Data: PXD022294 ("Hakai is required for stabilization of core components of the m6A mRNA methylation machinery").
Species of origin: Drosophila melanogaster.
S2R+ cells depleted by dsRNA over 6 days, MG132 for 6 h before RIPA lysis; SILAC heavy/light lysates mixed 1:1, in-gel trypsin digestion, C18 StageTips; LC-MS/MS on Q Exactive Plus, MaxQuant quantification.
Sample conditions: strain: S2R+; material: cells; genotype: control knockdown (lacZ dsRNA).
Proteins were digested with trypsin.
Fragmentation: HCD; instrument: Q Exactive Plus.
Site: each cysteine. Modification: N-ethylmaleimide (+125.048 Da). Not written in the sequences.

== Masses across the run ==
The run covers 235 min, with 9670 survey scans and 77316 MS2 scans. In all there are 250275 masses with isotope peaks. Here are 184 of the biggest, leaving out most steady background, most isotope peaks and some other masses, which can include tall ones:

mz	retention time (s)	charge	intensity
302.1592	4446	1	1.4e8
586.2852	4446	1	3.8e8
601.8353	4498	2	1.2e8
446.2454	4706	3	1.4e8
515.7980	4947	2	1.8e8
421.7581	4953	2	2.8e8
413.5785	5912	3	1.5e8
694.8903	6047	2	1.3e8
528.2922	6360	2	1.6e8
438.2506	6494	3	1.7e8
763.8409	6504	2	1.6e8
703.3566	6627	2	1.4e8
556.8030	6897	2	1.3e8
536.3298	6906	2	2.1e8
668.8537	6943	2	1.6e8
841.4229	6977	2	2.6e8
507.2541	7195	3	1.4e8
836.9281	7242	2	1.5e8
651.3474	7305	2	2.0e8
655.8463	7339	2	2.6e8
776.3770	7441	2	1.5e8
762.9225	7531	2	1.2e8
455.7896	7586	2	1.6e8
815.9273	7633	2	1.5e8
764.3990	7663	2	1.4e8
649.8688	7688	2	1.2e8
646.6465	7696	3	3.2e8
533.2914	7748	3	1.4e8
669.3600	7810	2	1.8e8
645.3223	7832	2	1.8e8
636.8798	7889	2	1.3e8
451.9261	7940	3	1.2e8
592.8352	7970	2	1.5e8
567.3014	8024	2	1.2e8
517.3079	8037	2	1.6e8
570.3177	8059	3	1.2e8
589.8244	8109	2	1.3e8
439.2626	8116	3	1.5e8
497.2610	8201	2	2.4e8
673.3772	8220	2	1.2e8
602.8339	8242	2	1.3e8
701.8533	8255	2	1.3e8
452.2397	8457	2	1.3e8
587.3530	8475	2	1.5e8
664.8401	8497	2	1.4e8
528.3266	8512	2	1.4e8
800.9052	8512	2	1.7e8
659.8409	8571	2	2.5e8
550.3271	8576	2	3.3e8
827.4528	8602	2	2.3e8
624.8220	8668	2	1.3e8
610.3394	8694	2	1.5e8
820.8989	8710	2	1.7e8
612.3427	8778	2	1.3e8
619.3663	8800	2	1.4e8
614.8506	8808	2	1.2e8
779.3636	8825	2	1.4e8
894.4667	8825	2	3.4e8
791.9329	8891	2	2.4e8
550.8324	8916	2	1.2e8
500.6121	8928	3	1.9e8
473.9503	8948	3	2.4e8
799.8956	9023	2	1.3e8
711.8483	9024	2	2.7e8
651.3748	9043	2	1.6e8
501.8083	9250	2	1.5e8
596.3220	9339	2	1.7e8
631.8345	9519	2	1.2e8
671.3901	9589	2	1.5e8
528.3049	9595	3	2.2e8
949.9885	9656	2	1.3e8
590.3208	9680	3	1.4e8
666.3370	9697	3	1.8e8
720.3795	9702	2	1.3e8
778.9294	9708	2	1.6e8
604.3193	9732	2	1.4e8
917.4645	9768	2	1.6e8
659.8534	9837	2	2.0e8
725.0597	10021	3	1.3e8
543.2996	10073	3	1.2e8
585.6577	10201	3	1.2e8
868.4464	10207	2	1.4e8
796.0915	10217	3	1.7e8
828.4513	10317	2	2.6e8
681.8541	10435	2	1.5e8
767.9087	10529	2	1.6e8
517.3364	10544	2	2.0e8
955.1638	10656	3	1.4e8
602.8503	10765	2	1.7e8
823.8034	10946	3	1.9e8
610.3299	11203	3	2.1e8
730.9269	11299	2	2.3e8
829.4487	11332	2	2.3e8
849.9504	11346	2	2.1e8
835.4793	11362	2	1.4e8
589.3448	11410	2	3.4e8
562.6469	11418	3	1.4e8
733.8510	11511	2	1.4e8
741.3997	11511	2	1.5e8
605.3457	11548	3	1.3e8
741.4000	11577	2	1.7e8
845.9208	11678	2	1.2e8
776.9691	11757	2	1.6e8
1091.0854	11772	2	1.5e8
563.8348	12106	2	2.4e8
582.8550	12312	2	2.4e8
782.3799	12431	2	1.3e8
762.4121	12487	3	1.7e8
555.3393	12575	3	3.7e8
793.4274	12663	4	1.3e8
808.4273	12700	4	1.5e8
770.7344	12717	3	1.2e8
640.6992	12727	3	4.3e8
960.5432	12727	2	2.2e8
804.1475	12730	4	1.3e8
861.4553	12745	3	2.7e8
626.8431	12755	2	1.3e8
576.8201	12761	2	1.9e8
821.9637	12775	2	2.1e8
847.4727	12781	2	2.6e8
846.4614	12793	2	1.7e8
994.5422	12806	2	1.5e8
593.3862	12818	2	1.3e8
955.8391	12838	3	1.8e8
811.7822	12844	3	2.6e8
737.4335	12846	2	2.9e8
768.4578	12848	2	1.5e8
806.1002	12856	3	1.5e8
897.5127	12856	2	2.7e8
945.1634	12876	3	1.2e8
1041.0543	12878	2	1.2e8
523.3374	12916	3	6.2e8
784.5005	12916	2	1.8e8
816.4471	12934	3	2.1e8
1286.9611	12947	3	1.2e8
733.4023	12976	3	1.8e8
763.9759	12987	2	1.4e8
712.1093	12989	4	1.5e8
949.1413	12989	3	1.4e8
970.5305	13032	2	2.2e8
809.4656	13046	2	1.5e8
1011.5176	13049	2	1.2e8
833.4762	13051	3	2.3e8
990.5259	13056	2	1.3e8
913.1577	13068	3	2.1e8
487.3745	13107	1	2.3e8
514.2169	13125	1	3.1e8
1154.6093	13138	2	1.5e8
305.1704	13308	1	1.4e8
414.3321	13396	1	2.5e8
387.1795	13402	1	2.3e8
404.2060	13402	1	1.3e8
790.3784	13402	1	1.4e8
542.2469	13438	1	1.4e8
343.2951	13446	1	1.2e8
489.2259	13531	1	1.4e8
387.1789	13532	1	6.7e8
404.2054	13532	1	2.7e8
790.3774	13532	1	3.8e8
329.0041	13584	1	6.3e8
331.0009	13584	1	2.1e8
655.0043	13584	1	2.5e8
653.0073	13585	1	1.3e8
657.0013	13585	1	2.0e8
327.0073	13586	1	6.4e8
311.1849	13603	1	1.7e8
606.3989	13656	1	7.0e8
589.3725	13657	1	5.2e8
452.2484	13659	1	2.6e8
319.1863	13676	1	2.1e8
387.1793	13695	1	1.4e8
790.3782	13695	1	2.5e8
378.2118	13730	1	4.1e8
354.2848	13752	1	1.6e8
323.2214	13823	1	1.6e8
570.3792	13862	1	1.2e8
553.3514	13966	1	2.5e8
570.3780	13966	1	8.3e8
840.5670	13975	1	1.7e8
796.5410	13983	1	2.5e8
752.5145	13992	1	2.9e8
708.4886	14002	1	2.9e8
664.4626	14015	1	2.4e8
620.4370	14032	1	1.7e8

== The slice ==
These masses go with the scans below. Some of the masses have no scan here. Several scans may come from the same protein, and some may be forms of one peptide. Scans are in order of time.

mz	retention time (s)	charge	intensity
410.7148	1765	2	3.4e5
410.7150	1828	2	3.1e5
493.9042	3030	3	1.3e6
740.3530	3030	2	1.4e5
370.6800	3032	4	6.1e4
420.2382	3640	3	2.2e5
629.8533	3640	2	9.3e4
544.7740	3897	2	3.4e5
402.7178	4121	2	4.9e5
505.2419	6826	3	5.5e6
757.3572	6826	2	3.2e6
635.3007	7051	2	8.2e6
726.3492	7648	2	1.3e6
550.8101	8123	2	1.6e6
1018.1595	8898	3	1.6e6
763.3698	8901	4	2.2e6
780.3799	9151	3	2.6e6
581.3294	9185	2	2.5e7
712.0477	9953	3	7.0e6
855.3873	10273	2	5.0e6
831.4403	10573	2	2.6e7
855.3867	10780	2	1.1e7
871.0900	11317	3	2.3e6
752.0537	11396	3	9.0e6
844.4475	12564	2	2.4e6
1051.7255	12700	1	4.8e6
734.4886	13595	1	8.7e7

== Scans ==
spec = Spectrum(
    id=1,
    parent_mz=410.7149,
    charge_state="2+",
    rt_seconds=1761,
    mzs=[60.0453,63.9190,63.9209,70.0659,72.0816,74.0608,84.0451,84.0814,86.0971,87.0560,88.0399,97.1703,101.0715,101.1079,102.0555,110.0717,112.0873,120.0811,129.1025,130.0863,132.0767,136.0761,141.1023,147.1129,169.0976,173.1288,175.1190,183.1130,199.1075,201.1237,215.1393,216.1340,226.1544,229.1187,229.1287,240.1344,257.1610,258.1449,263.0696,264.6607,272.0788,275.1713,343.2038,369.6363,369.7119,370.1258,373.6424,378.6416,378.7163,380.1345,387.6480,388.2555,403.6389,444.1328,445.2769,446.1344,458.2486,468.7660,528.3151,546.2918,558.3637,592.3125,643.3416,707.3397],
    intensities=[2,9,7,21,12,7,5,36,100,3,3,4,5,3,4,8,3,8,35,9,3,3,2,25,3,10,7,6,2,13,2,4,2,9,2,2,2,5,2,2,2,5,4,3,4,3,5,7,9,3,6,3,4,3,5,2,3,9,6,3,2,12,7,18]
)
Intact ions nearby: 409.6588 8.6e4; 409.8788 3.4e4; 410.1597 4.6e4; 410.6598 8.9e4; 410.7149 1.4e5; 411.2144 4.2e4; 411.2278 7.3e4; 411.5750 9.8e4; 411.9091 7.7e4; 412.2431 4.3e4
Proposed sequence: LDM[+15.9949]GIQK (0.99)
Fragment ions: immonium Q-NH3 at 84.05 | immonium K-NH3 at 84.08 | immonium L/I at 86.10 | immonium D at 88.04 | immonium Q at 101.07 | immonium K at 101.11 | y1-H2O at 129.10 | y1-NH3 at 130.09 | y1 at 147.11 | a2 at 201.12 | b2 at 229.12 | y2-H2O at 257.16 | y2-NH3 at 258.14 | y2 at 275.17 | precursor-CH4SO²⁺ at 378.72 | y3 at 388.26 | y4 at 445.28 | y5-CH4SO at 528.32 | y5 at 592.31 | y6-CH4SO at 643.34 | y6 at 707.34

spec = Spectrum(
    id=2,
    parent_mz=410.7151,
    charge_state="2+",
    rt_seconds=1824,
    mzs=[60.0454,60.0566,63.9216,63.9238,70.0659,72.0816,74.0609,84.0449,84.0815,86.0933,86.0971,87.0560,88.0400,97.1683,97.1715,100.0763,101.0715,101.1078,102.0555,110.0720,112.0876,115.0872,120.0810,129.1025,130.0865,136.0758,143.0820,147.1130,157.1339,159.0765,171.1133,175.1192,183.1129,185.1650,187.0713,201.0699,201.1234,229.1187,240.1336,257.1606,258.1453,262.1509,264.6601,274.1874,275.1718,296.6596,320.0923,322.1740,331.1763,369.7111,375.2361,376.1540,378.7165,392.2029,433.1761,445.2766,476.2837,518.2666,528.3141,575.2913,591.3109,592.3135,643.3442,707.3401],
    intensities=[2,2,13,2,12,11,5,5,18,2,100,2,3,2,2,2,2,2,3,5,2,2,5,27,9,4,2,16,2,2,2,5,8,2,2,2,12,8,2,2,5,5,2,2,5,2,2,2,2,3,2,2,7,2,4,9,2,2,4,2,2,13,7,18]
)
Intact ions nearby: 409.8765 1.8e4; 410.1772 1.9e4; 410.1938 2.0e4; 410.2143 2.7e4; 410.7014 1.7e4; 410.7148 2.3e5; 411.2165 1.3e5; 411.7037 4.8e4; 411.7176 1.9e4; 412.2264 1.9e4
Same precursor as scan 1. Recurring here: that scan's b2, y1, y2, y4, y5 and y6.
Proposed sequence: LDM[+15.9949]GIQK (0.99)
Fragment ions: immonium Q-NH3 at 84.04 | immonium K-NH3 at 84.08 | immonium L/I at 86.10 | immonium D at 88.04 | immonium Q at 101.07 | immonium K at 101.11 | y1-H2O at 129.10 | y1-NH3 at 130.09 | y1 at 147.11 | int(GI) at 171.11 | a2 at 201.12 | b2 at 229.12 | y2-H2O at 257.16 | y2-NH3 at 258.15 | y5-CH4SO²⁺ at 264.66 | y2 at 275.17 | y5²⁺ at 296.66 | int(DM[+15.9949]G) at 320.09 | b3 at 376.15 | precursor-CH4SO²⁺ at 378.72 | b4 at 433.18 | y4 at 445.28 | y5-CH4SO at 528.31 | y5-NH3 at 575.29 | y5 at 592.31 | y6-CH4SO at 643.34 | y6 at 707.34

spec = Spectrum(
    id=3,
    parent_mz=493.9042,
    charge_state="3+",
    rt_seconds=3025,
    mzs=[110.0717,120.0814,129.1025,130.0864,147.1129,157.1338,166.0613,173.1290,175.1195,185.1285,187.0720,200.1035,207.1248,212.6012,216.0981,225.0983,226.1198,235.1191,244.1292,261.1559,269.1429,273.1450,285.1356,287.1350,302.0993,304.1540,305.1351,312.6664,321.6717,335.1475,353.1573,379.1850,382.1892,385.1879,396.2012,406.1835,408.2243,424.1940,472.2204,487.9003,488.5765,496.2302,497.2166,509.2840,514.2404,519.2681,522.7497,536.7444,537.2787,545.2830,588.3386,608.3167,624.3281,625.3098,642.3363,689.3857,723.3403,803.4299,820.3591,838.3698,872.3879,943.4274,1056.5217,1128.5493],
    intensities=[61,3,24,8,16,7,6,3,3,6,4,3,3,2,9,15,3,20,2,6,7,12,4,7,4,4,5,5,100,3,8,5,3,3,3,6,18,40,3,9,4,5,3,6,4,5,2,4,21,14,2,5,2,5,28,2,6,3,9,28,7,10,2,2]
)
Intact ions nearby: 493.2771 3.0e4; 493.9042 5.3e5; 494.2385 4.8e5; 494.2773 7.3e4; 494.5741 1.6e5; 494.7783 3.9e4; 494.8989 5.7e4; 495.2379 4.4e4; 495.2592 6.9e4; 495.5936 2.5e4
Proposed sequence: HSQALADDPHFNK (0.99)
Fragment ions: immonium H at 110.07 | immonium F at 120.08 | y1-H2O at 129.10 | y1-NH3 at 130.09 | y1 at 147.11 | int(AL-CO) at 157.13 | int(AL) at 185.13 | int(AD) at 187.07 | int(QA) at 200.10 | int(PH-CO) at 207.12 | b4²⁺ at 212.60 | int(SQ) at 216.10 | b2 at 225.10 | int(PH) at 235.12 | y2-NH3 at 244.13 | y2 at 261.16 | b5²⁺ at 269.14 | y4²⁺ at 273.15 | int(HF) at 285.14 | int(SQA) at 287.14 | int(ADD) at 302.10 | y5²⁺ at 321.67 | b3-H2O at 335.15 | b3 at 353.16 | y6²⁺ at 379.19 | int(PHF) at 382.19 | a4 at 396.20 | b4-H2O at 406.18 | y3 at 408.22 | b4 at 424.19 | y8²⁺ at 472.22 | precursor-H2O³⁺ at 487.90 | int(PHFN) at 496.23 | int(DPHF) at 497.22 | a5 at 509.28 | b5-H2O at 519.27 | b10²⁺ at 536.74 | b5 at 537.28 | y4 at 545.28 | b6 at 608.32 | y5-NH3 at 625.31 | y5 at 642.34 | b7 at 723.34 | b8-H2O at 820.36 | b8 at 838.37 | y7 at 872.39 | y8 at 943.43

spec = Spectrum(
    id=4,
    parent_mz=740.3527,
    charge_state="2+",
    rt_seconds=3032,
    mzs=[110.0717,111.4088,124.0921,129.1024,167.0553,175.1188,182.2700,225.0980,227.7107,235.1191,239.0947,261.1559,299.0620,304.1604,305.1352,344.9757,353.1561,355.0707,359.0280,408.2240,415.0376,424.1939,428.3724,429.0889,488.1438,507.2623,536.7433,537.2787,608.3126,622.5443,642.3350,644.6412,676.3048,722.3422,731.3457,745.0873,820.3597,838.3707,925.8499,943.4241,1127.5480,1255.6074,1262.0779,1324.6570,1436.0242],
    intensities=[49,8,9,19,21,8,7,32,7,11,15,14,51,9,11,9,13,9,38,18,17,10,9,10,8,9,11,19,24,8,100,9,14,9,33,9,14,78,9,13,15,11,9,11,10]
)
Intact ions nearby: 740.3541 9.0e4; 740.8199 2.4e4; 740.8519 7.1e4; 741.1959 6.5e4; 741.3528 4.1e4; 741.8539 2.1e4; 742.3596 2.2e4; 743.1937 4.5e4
The same neutral mass as scan 3, in a different charge state and at about the same time. The peaks in common include that scan's b5, b6, b8, b10²⁺, y2, y3, y5 and y8.
Proposed sequence: HSQALADDPHFNK (0.99)
Fragment ions: immonium H at 110.07 | y1-H2O at 129.10 | b2 at 225.10 | int(PH) at 235.12 | y2 at 261.16 | b3 at 353.16 | y3 at 408.22 | b4 at 424.19 | b10²⁺ at 536.74 | b5 at 537.28 | b6 at 608.31 | y5 at 642.34 | precursor-H2O²⁺ at 731.35 | b8-H2O at 820.36 | b8 at 838.37 | y8 at 943.42 | y10 at 1127.55 | y11 at 1255.61

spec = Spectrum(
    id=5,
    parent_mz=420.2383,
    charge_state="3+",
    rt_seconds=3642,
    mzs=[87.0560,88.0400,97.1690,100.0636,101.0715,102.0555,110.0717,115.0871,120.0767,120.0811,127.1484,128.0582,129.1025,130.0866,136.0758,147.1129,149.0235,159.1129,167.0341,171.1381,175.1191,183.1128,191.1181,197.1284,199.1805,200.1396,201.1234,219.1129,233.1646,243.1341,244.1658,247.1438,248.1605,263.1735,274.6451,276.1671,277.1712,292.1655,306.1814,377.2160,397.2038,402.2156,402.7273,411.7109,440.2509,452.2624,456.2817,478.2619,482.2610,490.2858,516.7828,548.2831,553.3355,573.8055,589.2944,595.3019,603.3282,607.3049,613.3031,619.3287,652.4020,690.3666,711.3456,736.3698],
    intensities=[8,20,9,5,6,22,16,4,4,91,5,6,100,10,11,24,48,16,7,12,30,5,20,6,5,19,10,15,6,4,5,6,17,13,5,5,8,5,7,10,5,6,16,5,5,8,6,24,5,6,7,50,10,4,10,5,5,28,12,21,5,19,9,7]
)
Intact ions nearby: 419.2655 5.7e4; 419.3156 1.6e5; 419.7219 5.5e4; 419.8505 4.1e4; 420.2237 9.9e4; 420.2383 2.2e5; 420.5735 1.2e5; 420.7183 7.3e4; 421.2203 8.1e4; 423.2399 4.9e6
Proposed sequence: VKDLPVETTTR (0.99)
Fragment ions: immonium D at 88.04 | immonium E at 102.06 | y1 at 175.12 | y2 at 276.17 | b5²⁺ at 277.17 | y3 at 377.22 | y7²⁺ at 402.22 | b4 at 456.28 | y4 at 478.26 | b5 at 553.34 | y5-H2O at 589.29 | y5 at 607.30 | b6 at 652.40

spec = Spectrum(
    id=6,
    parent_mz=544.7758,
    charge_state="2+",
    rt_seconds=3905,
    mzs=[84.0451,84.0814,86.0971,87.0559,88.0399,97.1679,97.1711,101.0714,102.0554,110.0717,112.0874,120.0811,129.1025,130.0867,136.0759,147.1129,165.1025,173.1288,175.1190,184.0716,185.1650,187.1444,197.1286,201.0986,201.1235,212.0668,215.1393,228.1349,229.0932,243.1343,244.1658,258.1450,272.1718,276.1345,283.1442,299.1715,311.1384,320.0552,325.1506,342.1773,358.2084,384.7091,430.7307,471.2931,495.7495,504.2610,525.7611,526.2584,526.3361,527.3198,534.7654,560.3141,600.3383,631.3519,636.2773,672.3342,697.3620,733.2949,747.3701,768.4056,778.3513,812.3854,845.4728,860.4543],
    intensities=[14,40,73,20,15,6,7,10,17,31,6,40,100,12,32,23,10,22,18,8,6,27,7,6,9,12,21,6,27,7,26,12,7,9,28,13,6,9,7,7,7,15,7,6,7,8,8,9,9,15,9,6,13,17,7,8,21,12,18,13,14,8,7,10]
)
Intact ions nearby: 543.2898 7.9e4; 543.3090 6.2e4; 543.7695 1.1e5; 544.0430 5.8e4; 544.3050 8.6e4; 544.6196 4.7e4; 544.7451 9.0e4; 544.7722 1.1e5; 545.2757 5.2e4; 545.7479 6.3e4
Proposed sequence: NNLM[+15.9949]ELNPK (0.99)
Fragment ions: immonium E-H2O at 84.05 | immonium K-NH3 at 84.08 | immonium L/I at 86.10 | a1 at 87.06 | immonium E at 102.06 | y1-H2O at 129.10 | y1-NH3 at 130.09 | y1 at 147.11 | a2 at 201.10 | b2-NH3 at 212.07 | b2 at 229.09 | y2 at 244.17 | b3-NH3 at 325.15 | b3 at 342.18 | y3 at 358.21 | y7²⁺ at 430.73 | y4 at 471.29 | y5 at 600.34 | y6 at 747.37 | y7 at 860.45

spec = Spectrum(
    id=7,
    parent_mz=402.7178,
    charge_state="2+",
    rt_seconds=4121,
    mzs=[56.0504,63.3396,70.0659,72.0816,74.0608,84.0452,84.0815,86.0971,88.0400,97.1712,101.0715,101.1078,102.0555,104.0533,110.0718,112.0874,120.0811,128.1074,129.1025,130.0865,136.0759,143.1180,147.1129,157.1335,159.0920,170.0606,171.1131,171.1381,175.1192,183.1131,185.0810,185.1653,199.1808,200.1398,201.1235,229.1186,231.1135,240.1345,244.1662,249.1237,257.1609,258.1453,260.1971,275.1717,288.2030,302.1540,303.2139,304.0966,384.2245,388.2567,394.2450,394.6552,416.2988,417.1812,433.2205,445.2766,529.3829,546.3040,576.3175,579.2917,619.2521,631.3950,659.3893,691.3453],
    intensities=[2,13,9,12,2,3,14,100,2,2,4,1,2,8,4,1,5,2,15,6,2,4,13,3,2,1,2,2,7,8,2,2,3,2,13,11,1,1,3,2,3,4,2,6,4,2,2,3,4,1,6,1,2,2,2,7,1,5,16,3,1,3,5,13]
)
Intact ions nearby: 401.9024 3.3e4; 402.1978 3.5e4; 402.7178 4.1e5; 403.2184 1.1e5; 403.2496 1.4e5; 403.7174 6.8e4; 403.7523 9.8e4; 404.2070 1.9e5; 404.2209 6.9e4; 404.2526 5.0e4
Compared with scan 1, this peptide measures about 15.99 Da lighter. Recurring here: that scan's b2, y1, y2, y3 and y4. Shifted by that mass: that scan's y5 to 576.32, y6 to 691.35.
Proposed sequence: LDMGIQK (0.99)
Fragment ions: immonium Q-NH3 at 84.05 | immonium K-NH3 at 84.08 | immonium L/I at 86.10 | immonium D at 88.04 | immonium Q at 101.07 | immonium K at 101.11 | immonium M at 104.05 | y1-H2O at 129.10 | y1-NH3 at 130.09 | int(GI-CO) at 143.12 | y1 at 147.11 | int(GI) at 171.11 | a2 at 201.12 | b2 at 229.12 | y2-H2O at 257.16 | y2-NH3 at 258.15 | y2 at 275.17 | int(MGI) at 302.15 | int(DMG) at 304.10 | y3 at 388.26 | b4 at 417.18 | y4 at 445.28 | y5 at 576.32 | y6 at 691.35

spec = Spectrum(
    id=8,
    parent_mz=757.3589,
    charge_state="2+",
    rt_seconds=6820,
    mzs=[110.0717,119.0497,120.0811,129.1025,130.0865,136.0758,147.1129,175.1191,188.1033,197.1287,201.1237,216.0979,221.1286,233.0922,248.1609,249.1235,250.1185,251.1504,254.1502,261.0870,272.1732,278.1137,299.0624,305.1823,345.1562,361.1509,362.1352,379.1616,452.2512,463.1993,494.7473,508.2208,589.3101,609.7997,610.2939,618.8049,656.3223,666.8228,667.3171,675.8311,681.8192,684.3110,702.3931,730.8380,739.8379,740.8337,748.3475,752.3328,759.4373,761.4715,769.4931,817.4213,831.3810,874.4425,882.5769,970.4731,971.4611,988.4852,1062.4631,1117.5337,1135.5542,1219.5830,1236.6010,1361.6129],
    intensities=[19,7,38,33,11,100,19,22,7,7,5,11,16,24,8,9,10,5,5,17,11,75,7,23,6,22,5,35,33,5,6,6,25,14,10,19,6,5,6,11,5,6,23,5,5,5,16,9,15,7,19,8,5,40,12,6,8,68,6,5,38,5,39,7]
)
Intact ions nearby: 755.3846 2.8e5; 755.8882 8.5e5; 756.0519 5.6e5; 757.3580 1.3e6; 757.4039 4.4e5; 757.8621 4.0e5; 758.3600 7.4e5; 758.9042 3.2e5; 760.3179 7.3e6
Proposed sequence: YNTFNGDLHFGTK (0.99)
Fragment ions: immonium H at 110.07 | immonium F at 120.08 | y1-H2O at 129.10 | y1-NH3 at 130.09 | immonium Y at 136.08 | y1 at 147.11 | int(NT-CO) at 188.10 | int(NT) at 216.10 | int(TF-CO) at 221.13 | y2 at 248.16 | int(TF) at 249.12 | a2 at 250.12 | int(LH) at 251.15 | b2-NH3 at 261.09 | b2 at 278.11 | y3 at 305.18 | b3-H2O at 361.15 | b3-NH3 at 362.14 | b3 at 379.16 | y4 at 452.25 | y9²⁺ at 494.75 | b4-H2O at 508.22 | y5 at 589.31 | y11-H2O²⁺ at 609.80 | y11-NH3²⁺ at 610.29 | y11²⁺ at 618.80 | y12-H2O²⁺ at 666.82 | y12-NH3²⁺ at 667.32 | y12²⁺ at 675.83 | b12²⁺ at 684.31 | y6 at 702.39 | precursor-H2O²⁺ at 748.35 | y7 at 817.42 | y8 at 874.44 | y9-H2O at 970.47 | y9-NH3 at 971.46 | y9 at 988.49 | b9 at 1062.46 | y10-H2O at 1117.53 | y10 at 1135.55 | y11-NH3 at 1219.58 | y11 at 1236.60

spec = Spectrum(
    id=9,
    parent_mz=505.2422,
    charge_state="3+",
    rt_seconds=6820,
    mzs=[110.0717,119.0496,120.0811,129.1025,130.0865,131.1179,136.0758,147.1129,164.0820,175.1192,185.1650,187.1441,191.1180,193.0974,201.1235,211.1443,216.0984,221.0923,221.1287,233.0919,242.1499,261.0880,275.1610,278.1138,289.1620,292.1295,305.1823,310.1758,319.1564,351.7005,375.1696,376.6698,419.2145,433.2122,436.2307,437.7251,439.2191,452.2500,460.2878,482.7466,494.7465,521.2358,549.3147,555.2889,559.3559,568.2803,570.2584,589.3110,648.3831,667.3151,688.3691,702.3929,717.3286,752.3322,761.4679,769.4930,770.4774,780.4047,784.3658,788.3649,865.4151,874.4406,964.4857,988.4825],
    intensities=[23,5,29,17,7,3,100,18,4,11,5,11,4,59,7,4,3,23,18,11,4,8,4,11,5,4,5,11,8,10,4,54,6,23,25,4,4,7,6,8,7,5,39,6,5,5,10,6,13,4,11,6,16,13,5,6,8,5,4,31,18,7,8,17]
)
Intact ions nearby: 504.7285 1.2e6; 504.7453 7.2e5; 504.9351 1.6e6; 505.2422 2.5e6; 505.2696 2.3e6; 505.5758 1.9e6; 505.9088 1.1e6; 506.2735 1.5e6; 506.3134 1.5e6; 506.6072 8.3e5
The same neutral mass as scan 8, in a different charge state and at about the same time. Shared peaks include that scan's y1, y3, y4, y5, y6, y8, y9 and y9²⁺.
Proposed sequence: YNTFNGDLHFGTK (0.99)
Fragment ions: immonium H at 110.07 | immonium F at 120.08 | y1-H2O at 129.10 | y1-NH3 at 130.09 | immonium Y at 136.08 | y1 at 147.11 | b2-NH3 at 261.09 | b2 at 278.11 | y3 at 305.18 | y6²⁺ at 351.70 | y8²⁺ at 437.73 | y4 at 452.25 | y9²⁺ at 494.75 | y10²⁺ at 568.28 | y5 at 589.31 | y12-NH3²⁺ at 667.32 | y6 at 702.39 | y8 at 874.44 | y9 at 988.48

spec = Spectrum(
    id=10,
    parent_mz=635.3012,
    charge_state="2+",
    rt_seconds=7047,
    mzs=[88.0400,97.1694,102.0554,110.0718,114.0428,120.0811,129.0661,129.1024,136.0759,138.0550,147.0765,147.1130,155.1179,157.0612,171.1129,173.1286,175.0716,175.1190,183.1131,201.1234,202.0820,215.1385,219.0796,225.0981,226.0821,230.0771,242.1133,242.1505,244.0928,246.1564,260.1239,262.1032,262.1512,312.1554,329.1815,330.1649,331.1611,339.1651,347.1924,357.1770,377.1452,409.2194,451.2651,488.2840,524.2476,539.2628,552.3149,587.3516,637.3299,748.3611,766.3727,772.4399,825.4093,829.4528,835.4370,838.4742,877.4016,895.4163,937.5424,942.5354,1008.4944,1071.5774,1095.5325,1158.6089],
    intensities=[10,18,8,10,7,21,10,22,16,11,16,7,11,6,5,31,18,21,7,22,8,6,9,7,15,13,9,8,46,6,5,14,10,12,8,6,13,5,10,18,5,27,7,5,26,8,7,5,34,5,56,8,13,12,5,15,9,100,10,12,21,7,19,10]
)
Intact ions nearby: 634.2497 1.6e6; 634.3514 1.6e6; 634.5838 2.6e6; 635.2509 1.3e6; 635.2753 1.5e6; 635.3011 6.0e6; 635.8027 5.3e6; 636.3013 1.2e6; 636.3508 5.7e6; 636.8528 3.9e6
Proposed sequence: SSSIEELDFSR (0.99)
Fragment ions: immonium D at 88.04 | immonium E at 102.06 | immonium F at 120.08 | a2 at 147.08 | b2-H2O at 157.06 | int(SI-CO) at 173.13 | b2 at 175.07 | y1 at 175.12 | int(SI-H2O) at 183.11 | int(SI) at 201.12 | b3-H2O at 244.09 | b3 at 262.10 | y2 at 262.15 | int(SIE-H2O) at 312.16 | int(SIE) at 330.16 | b4-H2O at 357.18 | y3 at 409.22 | y4 at 524.25 | y9-H2O²⁺ at 539.26 | y5 at 637.33 | y6-H2O at 748.36 | y6 at 766.37 | y7-H2O at 877.40 | y7 at 895.42 | y8 at 1008.49 | y9 at 1095.53

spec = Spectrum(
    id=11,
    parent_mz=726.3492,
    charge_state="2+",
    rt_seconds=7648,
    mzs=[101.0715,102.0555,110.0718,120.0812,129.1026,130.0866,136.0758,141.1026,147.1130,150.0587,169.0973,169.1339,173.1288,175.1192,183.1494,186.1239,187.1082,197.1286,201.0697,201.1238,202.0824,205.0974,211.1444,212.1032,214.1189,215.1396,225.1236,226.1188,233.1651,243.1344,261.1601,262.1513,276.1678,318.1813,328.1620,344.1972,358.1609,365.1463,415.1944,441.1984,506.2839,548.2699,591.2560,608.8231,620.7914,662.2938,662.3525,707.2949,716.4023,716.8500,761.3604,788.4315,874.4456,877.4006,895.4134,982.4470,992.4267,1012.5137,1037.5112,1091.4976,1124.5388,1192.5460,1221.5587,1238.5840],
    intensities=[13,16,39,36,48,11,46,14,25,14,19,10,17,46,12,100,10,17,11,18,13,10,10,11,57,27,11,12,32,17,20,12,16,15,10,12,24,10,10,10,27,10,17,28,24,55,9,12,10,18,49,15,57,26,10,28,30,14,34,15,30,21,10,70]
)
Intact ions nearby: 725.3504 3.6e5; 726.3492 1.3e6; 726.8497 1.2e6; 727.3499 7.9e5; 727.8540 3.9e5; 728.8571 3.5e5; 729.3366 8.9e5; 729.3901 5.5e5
Proposed sequence: NVNSYLVATCSR (0.99)
Fragment ions: immonium Y at 136.08 | y1 at 175.12 | a2 at 186.12 | int(NS) at 202.08 | b2 at 214.12 | y2 at 262.15 | b3 at 328.16 | int(NSY) at 365.15 | b4 at 415.19 | y4 at 591.26 | y5 at 662.29 | y6 at 761.36 | y7 at 874.45 | y8 at 1037.51 | y9 at 1124.54 | y10-NH3 at 1221.56 | y10 at 1238.58

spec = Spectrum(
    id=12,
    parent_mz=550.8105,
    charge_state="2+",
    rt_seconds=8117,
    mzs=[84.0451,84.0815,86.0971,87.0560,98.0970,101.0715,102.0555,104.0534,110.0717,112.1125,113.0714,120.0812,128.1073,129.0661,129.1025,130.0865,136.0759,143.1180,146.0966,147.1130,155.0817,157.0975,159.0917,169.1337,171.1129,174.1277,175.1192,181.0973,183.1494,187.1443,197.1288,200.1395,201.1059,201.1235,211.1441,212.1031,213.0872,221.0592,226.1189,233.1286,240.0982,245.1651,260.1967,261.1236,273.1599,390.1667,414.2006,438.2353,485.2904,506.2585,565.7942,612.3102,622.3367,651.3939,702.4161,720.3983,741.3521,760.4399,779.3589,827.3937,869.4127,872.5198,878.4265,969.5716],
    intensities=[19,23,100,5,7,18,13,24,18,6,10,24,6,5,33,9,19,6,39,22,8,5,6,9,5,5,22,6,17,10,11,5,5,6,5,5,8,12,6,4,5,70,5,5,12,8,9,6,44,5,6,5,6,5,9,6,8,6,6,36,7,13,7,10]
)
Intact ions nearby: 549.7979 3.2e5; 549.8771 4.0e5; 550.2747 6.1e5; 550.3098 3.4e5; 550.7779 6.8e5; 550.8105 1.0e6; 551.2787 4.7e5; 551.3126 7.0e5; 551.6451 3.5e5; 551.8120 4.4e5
Proposed sequence: MPGLTNLNLK (0.99)
Fragment ions: immonium K-NH3 at 84.08 | immonium L/I at 86.10 | immonium N at 87.06 | immonium M at 104.05 | y1-H2O at 129.10 | y1-NH3 at 130.09 | y1 at 147.11 | a2 at 201.11 | y2 at 260.20 | y9²⁺ at 485.29 | y6 at 702.42 | y8 at 872.52 | y9 at 969.57

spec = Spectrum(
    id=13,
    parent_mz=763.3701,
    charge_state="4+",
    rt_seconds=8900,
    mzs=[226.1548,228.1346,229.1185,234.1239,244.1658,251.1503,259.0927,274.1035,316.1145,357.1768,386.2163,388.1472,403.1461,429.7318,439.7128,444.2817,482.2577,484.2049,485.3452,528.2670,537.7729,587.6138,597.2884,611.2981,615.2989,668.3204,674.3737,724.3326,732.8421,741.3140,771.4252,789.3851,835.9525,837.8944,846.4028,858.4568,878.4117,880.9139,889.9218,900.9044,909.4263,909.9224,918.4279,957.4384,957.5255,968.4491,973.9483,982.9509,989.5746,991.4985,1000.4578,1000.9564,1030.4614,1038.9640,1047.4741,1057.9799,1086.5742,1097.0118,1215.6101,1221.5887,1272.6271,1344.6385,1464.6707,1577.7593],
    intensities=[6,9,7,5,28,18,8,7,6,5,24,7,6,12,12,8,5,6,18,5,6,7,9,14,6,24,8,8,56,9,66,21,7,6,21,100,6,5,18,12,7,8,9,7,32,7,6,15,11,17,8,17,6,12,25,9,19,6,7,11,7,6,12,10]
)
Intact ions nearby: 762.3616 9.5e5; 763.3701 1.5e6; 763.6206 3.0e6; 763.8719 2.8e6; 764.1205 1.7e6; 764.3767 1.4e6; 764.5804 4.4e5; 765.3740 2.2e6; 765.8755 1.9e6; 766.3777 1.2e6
Proposed sequence: IHFIHDDLTENELNSGEEVSPTESLPK (0.99)
Fragment ions: y2-H2O at 226.15 | int(LN) at 228.13 | int(DL) at 229.12 | y2 at 244.17 | b2 at 251.15 | int(EE) at 259.09 | int(SGE) at 274.10 | int(GEE) at 316.11 | int(NEL) at 357.18 | y7²⁺ at 386.22 | int(NSGE) at 388.15 | int(SGEE) at 403.15 | y8²⁺ at 429.73 | b7²⁺ at 439.71 | y4 at 444.28 | int(PTESL) at 528.27 | b9-H2O²⁺ at 537.77 | b10²⁺ at 611.30 | b11²⁺ at 668.32 | y6 at 674.37 | b12-NH3²⁺ at 724.33 | b12²⁺ at 732.84 | y7 at 771.43 | b13²⁺ at 789.39 | b14-NH3²⁺ at 837.89 | b14²⁺ at 846.40 | y8 at 858.46 | b7 at 878.41 | b15-H2O²⁺ at 880.91 | b15²⁺ at 889.92 | b16-H2O²⁺ at 909.43 | b16-NH3²⁺ at 909.92 | b16²⁺ at 918.43 | y9 at 957.53 | b17-H2O²⁺ at 973.95 | b17²⁺ at 982.95 | b8 at 991.50 | b18-NH3²⁺ at 1038.96 | b18²⁺ at 1047.47 | y10 at 1086.57 | b19²⁺ at 1097.01 | y11 at 1215.61 | b10 at 1221.59 | y12 at 1272.63 | b12 at 1464.67 | b13 at 1577.76

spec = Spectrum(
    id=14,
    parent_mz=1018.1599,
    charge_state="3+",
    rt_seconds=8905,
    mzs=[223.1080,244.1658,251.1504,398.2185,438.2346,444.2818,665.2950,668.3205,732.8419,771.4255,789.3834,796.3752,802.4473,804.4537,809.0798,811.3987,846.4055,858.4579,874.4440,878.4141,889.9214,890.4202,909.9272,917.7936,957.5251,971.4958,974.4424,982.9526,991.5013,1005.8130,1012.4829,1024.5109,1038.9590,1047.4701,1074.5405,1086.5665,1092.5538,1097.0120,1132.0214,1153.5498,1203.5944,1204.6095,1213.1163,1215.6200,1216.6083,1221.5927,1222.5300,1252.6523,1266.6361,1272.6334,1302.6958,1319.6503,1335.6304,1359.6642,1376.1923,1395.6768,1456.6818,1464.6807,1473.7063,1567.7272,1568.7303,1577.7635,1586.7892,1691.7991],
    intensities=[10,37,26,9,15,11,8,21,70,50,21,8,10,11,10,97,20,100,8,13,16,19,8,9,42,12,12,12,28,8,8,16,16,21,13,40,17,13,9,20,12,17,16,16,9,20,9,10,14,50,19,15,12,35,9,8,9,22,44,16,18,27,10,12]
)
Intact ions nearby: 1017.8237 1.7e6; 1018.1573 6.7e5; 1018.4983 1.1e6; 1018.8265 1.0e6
Proposed sequence: IHFIHDDLTENELNSGEEVSPTESLPK via the M+2 peak (0.99)
Fragment ions: y2 at 244.17 | b2 at 251.15 | b3 at 398.22 | y4 at 444.28 | b11²⁺ at 668.32 | b12²⁺ at 732.84 | y7 at 771.43 | b13²⁺ at 789.38 | b14²⁺ at 846.41 | y8 at 858.46 | b7 at 878.41 | b15²⁺ at 889.92 | b15²⁺ isotope at 890.42 | b16-NH3²⁺ at 909.93 | y9 at 957.53 | b17-NH3²⁺ at 974.44 | b17²⁺ at 982.95 | b8 at 991.50 | b18-NH3²⁺ at 1038.96 | b18²⁺ at 1047.47 | b9-H2O at 1074.54 | y10 at 1086.57 | b9 at 1092.55 | b19²⁺ at 1097.01 | b20-NH3²⁺ at 1132.02 | y11 at 1215.62 | b10 at 1221.59 | y12 at 1272.63 | b11 at 1335.63 | y13 at 1359.66 | y14-NH3 at 1456.68 | b12 at 1464.68 | y14 at 1473.71 | b13 at 1577.76 | y15 at 1586.79 | b14 at 1691.80

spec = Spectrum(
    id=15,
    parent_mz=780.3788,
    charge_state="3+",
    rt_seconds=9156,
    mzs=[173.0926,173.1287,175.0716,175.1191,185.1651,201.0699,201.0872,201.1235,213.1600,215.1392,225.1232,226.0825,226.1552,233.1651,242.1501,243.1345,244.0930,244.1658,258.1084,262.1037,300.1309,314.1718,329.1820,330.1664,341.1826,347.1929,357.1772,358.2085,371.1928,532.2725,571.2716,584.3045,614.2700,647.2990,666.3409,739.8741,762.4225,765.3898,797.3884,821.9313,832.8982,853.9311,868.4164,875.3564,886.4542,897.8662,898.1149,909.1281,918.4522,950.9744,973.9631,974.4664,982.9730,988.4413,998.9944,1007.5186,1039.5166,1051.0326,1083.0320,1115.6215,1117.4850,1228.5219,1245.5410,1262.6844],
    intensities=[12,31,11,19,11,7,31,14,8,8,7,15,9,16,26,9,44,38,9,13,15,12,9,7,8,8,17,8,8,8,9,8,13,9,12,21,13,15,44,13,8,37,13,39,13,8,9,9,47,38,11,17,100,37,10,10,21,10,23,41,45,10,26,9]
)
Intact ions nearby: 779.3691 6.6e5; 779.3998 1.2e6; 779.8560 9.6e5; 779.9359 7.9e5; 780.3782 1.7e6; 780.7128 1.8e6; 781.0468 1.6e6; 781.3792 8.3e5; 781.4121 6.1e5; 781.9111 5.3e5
Proposed sequence: SSSIEELDFSRNNLM[+15.9949]ELNPK (0.99)
Fragment ions: b2 at 175.07 | y2-H2O at 226.16 | b3-H2O at 244.09 | y2 at 244.17 | b3 at 262.10 | int(SIE) at 330.17 | y3-NH3 at 341.18 | b4-H2O at 357.18 | y3 at 358.21 | y11²⁺ at 666.34 | y12²⁺ at 739.87 | y13-CH4SO²⁺ at 765.39 | y13²⁺ at 797.39 | y14-CH4SO²⁺ at 821.93 | y14²⁺ at 853.93 | y15-CH4SO²⁺ at 886.45 | y15²⁺ at 918.45 | y16-CH4SO²⁺ at 950.97 | y16-H2O²⁺ at 973.96 | y16-NH3²⁺ at 974.47 | y16²⁺ at 982.97 | y17-CH4SO²⁺ at 1007.52 | y17²⁺ at 1039.52 | y18-CH4SO²⁺ at 1051.03 | y18²⁺ at 1083.03

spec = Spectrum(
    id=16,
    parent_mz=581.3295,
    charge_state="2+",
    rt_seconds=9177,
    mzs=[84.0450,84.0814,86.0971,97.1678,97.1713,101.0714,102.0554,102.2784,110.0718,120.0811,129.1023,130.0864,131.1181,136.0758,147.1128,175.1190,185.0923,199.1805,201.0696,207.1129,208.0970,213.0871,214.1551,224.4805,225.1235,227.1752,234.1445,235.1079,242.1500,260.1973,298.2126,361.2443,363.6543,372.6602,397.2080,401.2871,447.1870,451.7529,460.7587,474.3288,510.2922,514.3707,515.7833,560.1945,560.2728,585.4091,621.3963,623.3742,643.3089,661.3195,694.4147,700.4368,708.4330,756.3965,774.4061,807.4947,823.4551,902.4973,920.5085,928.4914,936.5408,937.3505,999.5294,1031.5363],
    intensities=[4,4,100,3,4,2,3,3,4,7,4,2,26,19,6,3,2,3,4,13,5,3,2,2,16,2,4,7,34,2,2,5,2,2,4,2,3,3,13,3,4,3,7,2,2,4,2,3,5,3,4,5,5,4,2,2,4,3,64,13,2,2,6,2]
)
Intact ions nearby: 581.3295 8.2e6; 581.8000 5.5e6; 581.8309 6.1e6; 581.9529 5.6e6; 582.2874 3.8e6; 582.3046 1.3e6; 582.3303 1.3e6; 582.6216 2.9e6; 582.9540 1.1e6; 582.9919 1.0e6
Proposed sequence: IQPDSFLTLK (0.99)
Fragment ions: immonium Q-NH3 at 84.05 | immonium K-NH3 at 84.08 | immonium L/I at 86.10 | immonium Q at 101.07 | immonium F at 120.08 | y1-H2O at 129.10 | y1-NH3 at 130.09 | y1 at 147.11 | int(PD-CO) at 185.09 | int(SF-CO) at 207.11 | int(PD) at 213.09 | a2 at 214.16 | b2-NH3 at 225.12 | int(SF) at 235.11 | b2 at 242.15 | y2 at 260.20 | y3 at 361.24 | int(PDSF) at 447.19 | y8-H2O²⁺ at 451.75 | y8²⁺ at 460.76 | y4 at 474.33 | y9-H2O²⁺ at 515.78 | int(PDSFL) at 560.27 | y5 at 621.40 | int(PDSFLT) at 661.32 | y6 at 708.43 | y7 at 823.46 | y8-H2O at 902.50 | y8 at 920.51 | y9-NH3 at 1031.54
Another precursor seems to contribute: AHM[+15.9949]GM[+15.9949]FTELAILYSK (3+), giving y2 at 234.14 | y3 at 397.21 | y4 at 510.29 | b5 at 560.19 | y5 at 623.37 | y6 at 694.41 | y7 at 807.49 | y8 at 936.54 | b8 at 937.35

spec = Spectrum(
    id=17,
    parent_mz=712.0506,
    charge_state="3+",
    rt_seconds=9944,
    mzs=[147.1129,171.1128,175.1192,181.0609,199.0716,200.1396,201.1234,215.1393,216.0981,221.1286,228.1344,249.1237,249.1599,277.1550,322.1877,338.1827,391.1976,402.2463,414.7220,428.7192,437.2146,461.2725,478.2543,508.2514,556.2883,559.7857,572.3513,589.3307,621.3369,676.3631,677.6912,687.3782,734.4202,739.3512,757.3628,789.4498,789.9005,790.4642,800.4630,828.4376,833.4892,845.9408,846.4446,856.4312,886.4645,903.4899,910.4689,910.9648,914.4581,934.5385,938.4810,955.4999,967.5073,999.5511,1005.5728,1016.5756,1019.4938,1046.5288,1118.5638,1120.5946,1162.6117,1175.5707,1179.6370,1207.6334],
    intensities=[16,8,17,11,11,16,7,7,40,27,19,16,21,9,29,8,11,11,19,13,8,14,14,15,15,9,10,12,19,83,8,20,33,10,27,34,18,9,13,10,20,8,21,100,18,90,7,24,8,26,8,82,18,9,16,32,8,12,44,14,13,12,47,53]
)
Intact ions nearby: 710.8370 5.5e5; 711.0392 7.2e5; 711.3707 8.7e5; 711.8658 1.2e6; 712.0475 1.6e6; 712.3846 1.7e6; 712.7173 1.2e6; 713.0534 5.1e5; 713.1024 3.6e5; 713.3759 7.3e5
Proposed sequence: AFSHLSNVVYINLSQNSLK (0.99)
Fragment ions: y1 at 147.11 | int(IN-CO) at 200.14 | int(LS) at 201.12 | int(SQ) at 216.10 | int(IN) at 228.13 | int(YI-CO) at 249.16 | int(YI) at 277.16 | int(SHL) at 338.18 | int(YIN) at 391.20 | b8²⁺ at 428.72 | y4 at 461.27 | b9²⁺ at 478.25 | b5 at 556.29 | b10²⁺ at 559.79 | y5 at 589.33 | y6 at 676.36 | b7-H2O at 739.35 | b7 at 757.36 | y7 at 789.45 | b15-H2O²⁺ at 828.44 | b8 at 856.43 | y8-NH3 at 886.46 | y8 at 903.49 | b9-NH3 at 938.48 | b9 at 955.50 | y9-NH3 at 999.55 | y9 at 1016.58 | b10 at 1118.56 | y10-NH3 at 1162.61 | y10 at 1179.64

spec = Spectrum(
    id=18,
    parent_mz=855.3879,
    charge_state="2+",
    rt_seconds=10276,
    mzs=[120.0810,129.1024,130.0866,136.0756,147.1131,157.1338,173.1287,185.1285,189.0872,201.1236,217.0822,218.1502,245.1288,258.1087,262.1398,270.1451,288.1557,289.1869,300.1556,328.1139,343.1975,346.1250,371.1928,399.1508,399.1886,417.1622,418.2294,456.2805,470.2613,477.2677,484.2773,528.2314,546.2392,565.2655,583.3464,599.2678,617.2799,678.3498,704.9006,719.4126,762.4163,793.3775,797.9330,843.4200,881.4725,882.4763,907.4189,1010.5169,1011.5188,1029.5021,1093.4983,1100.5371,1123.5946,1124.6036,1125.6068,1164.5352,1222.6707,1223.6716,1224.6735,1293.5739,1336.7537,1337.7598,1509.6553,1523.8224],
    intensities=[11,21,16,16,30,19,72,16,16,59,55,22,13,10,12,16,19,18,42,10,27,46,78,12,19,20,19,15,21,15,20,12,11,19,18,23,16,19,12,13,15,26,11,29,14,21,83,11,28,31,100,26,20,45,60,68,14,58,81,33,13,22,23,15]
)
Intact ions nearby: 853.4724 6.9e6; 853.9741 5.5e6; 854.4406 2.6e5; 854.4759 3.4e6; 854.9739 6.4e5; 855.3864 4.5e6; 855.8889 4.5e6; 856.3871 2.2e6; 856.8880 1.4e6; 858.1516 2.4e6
Proposed sequence: SLSEEAWNDLM[+15.9949]EAAK (0.99)
Fragment ions: y1-H2O at 129.10 | y1-NH3 at 130.09 | y1 at 147.11 | a2 at 173.13 | int(SE-CO) at 189.09 | b2 at 201.12 | int(SE) at 217.08 | y2 at 218.15 | b3-H2O at 270.15 | b3 at 288.16 | y3 at 289.19 | int(SEE-H2O) at 328.11 | int(SEE) at 346.13 | b4-H2O at 399.19 | int(SEEA) at 417.16 | y4 at 418.23 | b5-H2O at 528.23 | b5 at 546.24 | y5 at 565.27 | b6-H2O at 599.27 | b6 at 617.28 | y6 at 678.35 | y7 at 793.38 | y8-CH4SO at 843.42 | y8 at 907.42 | y9-CH4SO at 1029.50 | y9 at 1093.50 | y10-CH4SO at 1100.54 | y10 at 1164.54 | y11 at 1293.57 | y13 at 1509.66

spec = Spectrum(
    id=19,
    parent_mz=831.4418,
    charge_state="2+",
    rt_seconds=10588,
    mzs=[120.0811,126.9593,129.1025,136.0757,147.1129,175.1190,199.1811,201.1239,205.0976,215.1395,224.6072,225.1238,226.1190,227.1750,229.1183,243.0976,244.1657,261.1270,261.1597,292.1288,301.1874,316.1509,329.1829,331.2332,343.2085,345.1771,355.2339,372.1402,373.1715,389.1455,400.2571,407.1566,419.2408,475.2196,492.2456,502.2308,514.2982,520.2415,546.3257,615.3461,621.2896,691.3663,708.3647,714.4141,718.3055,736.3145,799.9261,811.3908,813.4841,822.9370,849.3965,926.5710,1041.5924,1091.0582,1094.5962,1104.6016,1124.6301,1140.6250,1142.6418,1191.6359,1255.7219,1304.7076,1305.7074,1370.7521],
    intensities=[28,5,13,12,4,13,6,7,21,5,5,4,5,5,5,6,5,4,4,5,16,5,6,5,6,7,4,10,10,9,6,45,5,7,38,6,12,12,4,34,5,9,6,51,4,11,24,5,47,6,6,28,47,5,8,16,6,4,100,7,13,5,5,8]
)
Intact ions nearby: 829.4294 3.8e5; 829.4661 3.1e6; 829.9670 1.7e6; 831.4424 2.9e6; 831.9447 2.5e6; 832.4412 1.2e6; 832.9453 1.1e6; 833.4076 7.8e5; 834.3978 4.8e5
Proposed sequence: FGSDITDLVVTNVGPK (0.99)
Fragment ions: immonium F at 120.08 | y1-H2O at 129.10 | y1 at 147.11 | int(VT) at 201.12 | b2 at 205.10 | int(IT) at 215.14 | int(DI) at 229.12 | y2 at 244.17 | b3 at 292.13 | y3 at 301.19 | int(SDI) at 316.15 | int(GSDI) at 373.17 | b4-H2O at 389.15 | y4 at 400.26 | b4 at 407.16 | a5 at 492.25 | b5-H2O at 502.23 | y5 at 514.30 | b5 at 520.24 | y6 at 615.35 | b6 at 621.29 | y7 at 714.41 | b7-H2O at 718.31 | b7 at 736.31 | y8 at 813.48 | b8 at 849.40 | y9 at 926.57 | y10 at 1041.59 | y11-H2O at 1124.63 | y11 at 1142.64 | y12 at 1255.72 | y13 at 1370.75

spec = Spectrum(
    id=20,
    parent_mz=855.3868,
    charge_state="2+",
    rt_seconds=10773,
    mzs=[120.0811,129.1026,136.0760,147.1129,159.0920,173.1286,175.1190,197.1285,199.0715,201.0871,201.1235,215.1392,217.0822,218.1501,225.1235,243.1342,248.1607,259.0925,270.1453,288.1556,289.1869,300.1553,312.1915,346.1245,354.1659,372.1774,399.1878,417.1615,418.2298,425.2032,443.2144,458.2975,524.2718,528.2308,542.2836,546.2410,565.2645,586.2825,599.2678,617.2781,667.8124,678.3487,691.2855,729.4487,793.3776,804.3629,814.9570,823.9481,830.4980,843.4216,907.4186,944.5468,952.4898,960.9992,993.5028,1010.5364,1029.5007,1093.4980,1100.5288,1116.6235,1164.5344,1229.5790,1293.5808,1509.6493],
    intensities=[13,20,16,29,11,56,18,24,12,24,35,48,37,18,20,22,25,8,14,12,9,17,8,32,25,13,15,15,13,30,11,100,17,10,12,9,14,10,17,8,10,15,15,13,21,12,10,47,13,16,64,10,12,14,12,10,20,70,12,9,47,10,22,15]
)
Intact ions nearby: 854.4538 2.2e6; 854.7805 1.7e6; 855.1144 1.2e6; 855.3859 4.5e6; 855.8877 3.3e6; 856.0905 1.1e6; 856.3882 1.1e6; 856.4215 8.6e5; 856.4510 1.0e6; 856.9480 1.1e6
The same precursor as scan 18, but 8 min later. The peaks in common include scan 18's y5, y6, y7, y8, y9, y10, y11 and y13.
Proposed sequence: SLSEEAWNDLM[+15.9949]EAAK (0.99)
Fragment ions: y1-H2O at 129.10 | y1 at 147.11 | immonium W at 159.09 | a2 at 173.13 | b2 at 201.12 | y2 at 218.15 | b3-H2O at 270.15 | b3 at 288.16 | y3 at 289.19 | int(SEE) at 346.12 | b4-H2O at 399.19 | int(SEEA) at 417.16 | y4 at 418.23 | b5-H2O at 528.23 | b5 at 546.24 | y5 at 565.26 | b6-H2O at 599.27 | b6 at 617.28 | y6 at 678.35 | y7 at 793.38 | y8-CH4SO at 843.42 | y8 at 907.42 | y9-CH4SO at 1029.50 | y9 at 1093.50 | y10 at 1164.53 | y11-CH4SO at 1229.58 | y11 at 1293.58 | y13 at 1509.65

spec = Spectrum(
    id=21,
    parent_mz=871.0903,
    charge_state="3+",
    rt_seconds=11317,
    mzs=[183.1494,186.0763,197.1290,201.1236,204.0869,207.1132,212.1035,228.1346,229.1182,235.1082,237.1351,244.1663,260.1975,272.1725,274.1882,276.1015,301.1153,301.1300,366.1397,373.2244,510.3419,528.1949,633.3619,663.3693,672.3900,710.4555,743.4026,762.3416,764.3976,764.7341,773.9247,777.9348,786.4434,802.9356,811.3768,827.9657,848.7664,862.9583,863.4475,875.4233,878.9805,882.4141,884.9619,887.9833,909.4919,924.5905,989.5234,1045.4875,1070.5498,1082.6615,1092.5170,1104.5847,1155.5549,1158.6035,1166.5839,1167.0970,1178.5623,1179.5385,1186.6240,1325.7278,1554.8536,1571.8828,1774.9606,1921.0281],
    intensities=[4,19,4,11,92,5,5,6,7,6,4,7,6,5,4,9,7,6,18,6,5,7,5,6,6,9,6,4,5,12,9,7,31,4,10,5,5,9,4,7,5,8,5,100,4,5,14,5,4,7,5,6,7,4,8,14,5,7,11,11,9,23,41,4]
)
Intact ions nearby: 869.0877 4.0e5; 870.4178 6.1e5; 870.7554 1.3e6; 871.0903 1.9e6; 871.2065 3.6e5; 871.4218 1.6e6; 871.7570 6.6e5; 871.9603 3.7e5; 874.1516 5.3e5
Proposed sequence: DIFN[+1038.3751]GTTLSILHLK via the M+1 peak (0.90)
Fragment ions: HexNAc-H2O at 186.08 | a2 at 201.12 | HexNAc at 204.09 | b2 at 229.12 | y2 at 260.20 | HexHexNAc at 366.14 | y4 at 510.34 | Hex2HexNAc at 528.19 | y12²⁺ at 672.39 | y6 at 710.46 | Y0²⁺ at 786.44 | Y1²⁺ at 887.98 | y8 at 924.59 | Y2²⁺ at 989.52 | Y3²⁺ at 1070.55 | y10 at 1082.66 | b11-NH3 at 1158.60 | Y0 at 1571.88 | Y1 at 1774.96 | Y1+Fuc at 1921.03

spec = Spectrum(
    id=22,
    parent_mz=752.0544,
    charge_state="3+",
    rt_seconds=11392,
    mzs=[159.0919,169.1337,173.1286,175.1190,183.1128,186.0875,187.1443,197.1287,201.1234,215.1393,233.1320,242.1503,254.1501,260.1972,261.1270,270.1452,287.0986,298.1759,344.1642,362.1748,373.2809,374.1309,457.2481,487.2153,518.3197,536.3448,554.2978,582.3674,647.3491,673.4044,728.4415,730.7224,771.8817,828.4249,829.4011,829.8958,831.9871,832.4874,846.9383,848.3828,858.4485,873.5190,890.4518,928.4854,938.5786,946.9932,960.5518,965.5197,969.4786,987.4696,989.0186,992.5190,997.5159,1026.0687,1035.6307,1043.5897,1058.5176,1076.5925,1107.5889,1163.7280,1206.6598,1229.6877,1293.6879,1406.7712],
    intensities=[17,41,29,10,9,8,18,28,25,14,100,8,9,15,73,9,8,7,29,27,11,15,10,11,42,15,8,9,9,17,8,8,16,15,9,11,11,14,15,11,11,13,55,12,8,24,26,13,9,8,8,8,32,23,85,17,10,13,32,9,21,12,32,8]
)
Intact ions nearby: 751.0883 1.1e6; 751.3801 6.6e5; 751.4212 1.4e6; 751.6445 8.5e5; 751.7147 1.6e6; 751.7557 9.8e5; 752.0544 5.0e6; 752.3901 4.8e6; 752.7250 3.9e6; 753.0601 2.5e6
Proposed sequence: M[+15.9949]LTISGNDLSVM[+15.9949]SSIHYLLK (0.99)
Fragment ions: int(IS-CO) at 173.13 | int(IS-H2O) at 183.11 | y3²⁺ at 187.14 | b2-CH4SO at 197.13 | int(IS) at 201.12 | int(LT) at 215.14 | a2 at 233.13 | y2 at 260.20 | b2 at 261.13 | int(GND) at 287.10 | b3-CH4SO at 298.18 | b3-H2O at 344.16 | b3 at 362.17 | y3 at 373.28 | int(SGND) at 374.13 | b4-H2O at 457.25 | y4 at 536.34 | y9²⁺ at 554.30 | y11²⁺ at 647.35 | y5 at 673.40 | precursor-CH4SO³⁺ at 730.72 | y15²⁺ at 846.94 | b8 at 848.38 | y16-CH4SO²⁺ at 858.45 | y7 at 873.52 | y16²⁺ at 890.45 | y17²⁺ at 946.99 | y8 at 960.55 | y18-CH4SO²⁺ at 965.52 | y18²⁺ at 997.52 | y9-CH4SO at 1043.59 | y9 at 1107.59 | y10 at 1206.66 | y11-CH4SO at 1229.69 | y11 at 1293.69 | y12 at 1406.77

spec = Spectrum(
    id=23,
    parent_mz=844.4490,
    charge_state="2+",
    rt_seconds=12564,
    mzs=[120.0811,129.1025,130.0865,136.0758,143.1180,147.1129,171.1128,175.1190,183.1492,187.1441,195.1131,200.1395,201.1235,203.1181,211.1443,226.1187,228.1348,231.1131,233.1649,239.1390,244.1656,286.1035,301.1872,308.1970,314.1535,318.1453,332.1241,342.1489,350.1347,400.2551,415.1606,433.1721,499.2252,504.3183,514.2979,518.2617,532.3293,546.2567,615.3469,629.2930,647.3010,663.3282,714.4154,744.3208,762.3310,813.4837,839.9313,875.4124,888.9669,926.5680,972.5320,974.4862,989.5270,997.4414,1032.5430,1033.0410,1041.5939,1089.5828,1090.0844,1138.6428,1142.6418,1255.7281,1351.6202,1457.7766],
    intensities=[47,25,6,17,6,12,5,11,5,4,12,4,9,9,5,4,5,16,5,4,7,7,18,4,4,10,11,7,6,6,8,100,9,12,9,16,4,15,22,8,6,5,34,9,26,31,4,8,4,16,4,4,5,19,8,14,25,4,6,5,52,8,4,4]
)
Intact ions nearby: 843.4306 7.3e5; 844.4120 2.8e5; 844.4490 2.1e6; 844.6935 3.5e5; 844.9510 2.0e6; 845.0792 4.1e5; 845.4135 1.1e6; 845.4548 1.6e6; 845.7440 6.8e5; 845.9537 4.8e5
Relative to scan 19, the neutral mass is about 26.01 Da heavier. Shared peaks include scan 19's y5, y6, y7, y8, y9, y10, y11 and y12. Moved by the same mass: scan 19's b2 to 231.11, b3 to 318.15, b4 to 433.17, b5 to 546.26, b6 to 647.30.
Proposed sequence: [+26.0157]-FGSDITDLVVTNVGPK (0.90)
Fragment ions: immonium F at 120.08 | y1-H2O at 129.10 | y1-NH3 at 130.09 | y1 at 147.11 | int(VT) at 201.12 | a2 at 203.12 | b2 at 231.11 | y2 at 244.17 | y3 at 301.19 | b3 at 318.15 | y4 at 400.26 | b4-H2O at 415.16 | b4 at 433.17 | y5 at 514.30 | a5 at 518.26 | b5 at 546.26 | y6 at 615.35 | b6-H2O at 629.29 | b6 at 647.30 | y7 at 714.42 | b7-H2O at 744.32 | b7 at 762.33 | y8 at 813.48 | b8 at 875.41 | y9 at 926.57 | b9 at 974.49 | y10 at 1041.59 | y11 at 1142.64 | y12 at 1255.73 | y14 at 1457.78

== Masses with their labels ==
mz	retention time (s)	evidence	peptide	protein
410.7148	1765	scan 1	LDM[+15.9949]GIQK	Gp150
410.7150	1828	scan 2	LDM[+15.9949]GIQK	Gp150
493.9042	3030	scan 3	HSQALADDPHFNK	Gp150
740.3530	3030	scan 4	HSQALADDPHFNK	Gp150
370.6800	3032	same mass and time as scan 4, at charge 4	HSQALADDPHFNK	Gp150
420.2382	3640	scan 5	VKDLPVETTTR	Gp150
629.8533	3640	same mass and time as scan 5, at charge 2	VKDLPVETTTR	Gp150
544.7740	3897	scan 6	NNLM[+15.9949]ELNPK	Gp150
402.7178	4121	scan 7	LDMGIQK	Gp150
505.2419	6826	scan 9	YNTFNGDLHFGTK	Gp150
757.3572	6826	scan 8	YNTFNGDLHFGTK	Gp150
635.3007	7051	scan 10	SSSIEELDFSR	Gp150
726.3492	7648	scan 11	NVNSYLVATCSR	Gp150
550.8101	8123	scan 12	MPGLTNLNLK	Gp150
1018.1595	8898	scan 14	IHFIHDDLTENELNSGEEVSPTESLPK via the M+2 peak	Gp150
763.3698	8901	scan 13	IHFIHDDLTENELNSGEEVSPTESLPK	Gp150
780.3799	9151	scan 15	SSSIEELDFSRNNLM[+15.9949]ELNPK	Gp150
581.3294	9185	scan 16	IQPDSFLTLK	Gp150
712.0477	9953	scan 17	AFSHLSNVVYINLSQNSLK	Gp150
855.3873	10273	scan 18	SLSEEAWNDLM[+15.9949]EAAK	Gp150
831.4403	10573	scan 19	FGSDITDLVVTNVGPK	Gp150
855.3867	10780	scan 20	SLSEEAWNDLM[+15.9949]EAAK	Gp150
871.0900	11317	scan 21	DIFN[+1038.3751]GTTLSILHLK via the M+1 peak	Gp150
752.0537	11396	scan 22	M[+15.9949]LTISGNDLSVM[+15.9949]SSIHYLLK	Gp150
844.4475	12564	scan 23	[+26.0157]-FGSDITDLVVTNVGPK	Gp150
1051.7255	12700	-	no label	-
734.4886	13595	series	probably a PEG-type polymer or detergent, in a series 44.026 Da apart in neutral mass	-

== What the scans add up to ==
- Scans 1, 2, 3, 4, 5, 6, 7, 8, 9, 10, 11, 12, 13, 14, 15, 16, 17, 18, 19, 20, 21, 22 and 23: 16 peptides of Gp150, isoform D (Gp150, Q8MLT4). These scans cover residues 57-83, 89-99, 113-140, 267-301, 369-427, 456-482, 505-514 and 521-530 of its 1076 residues.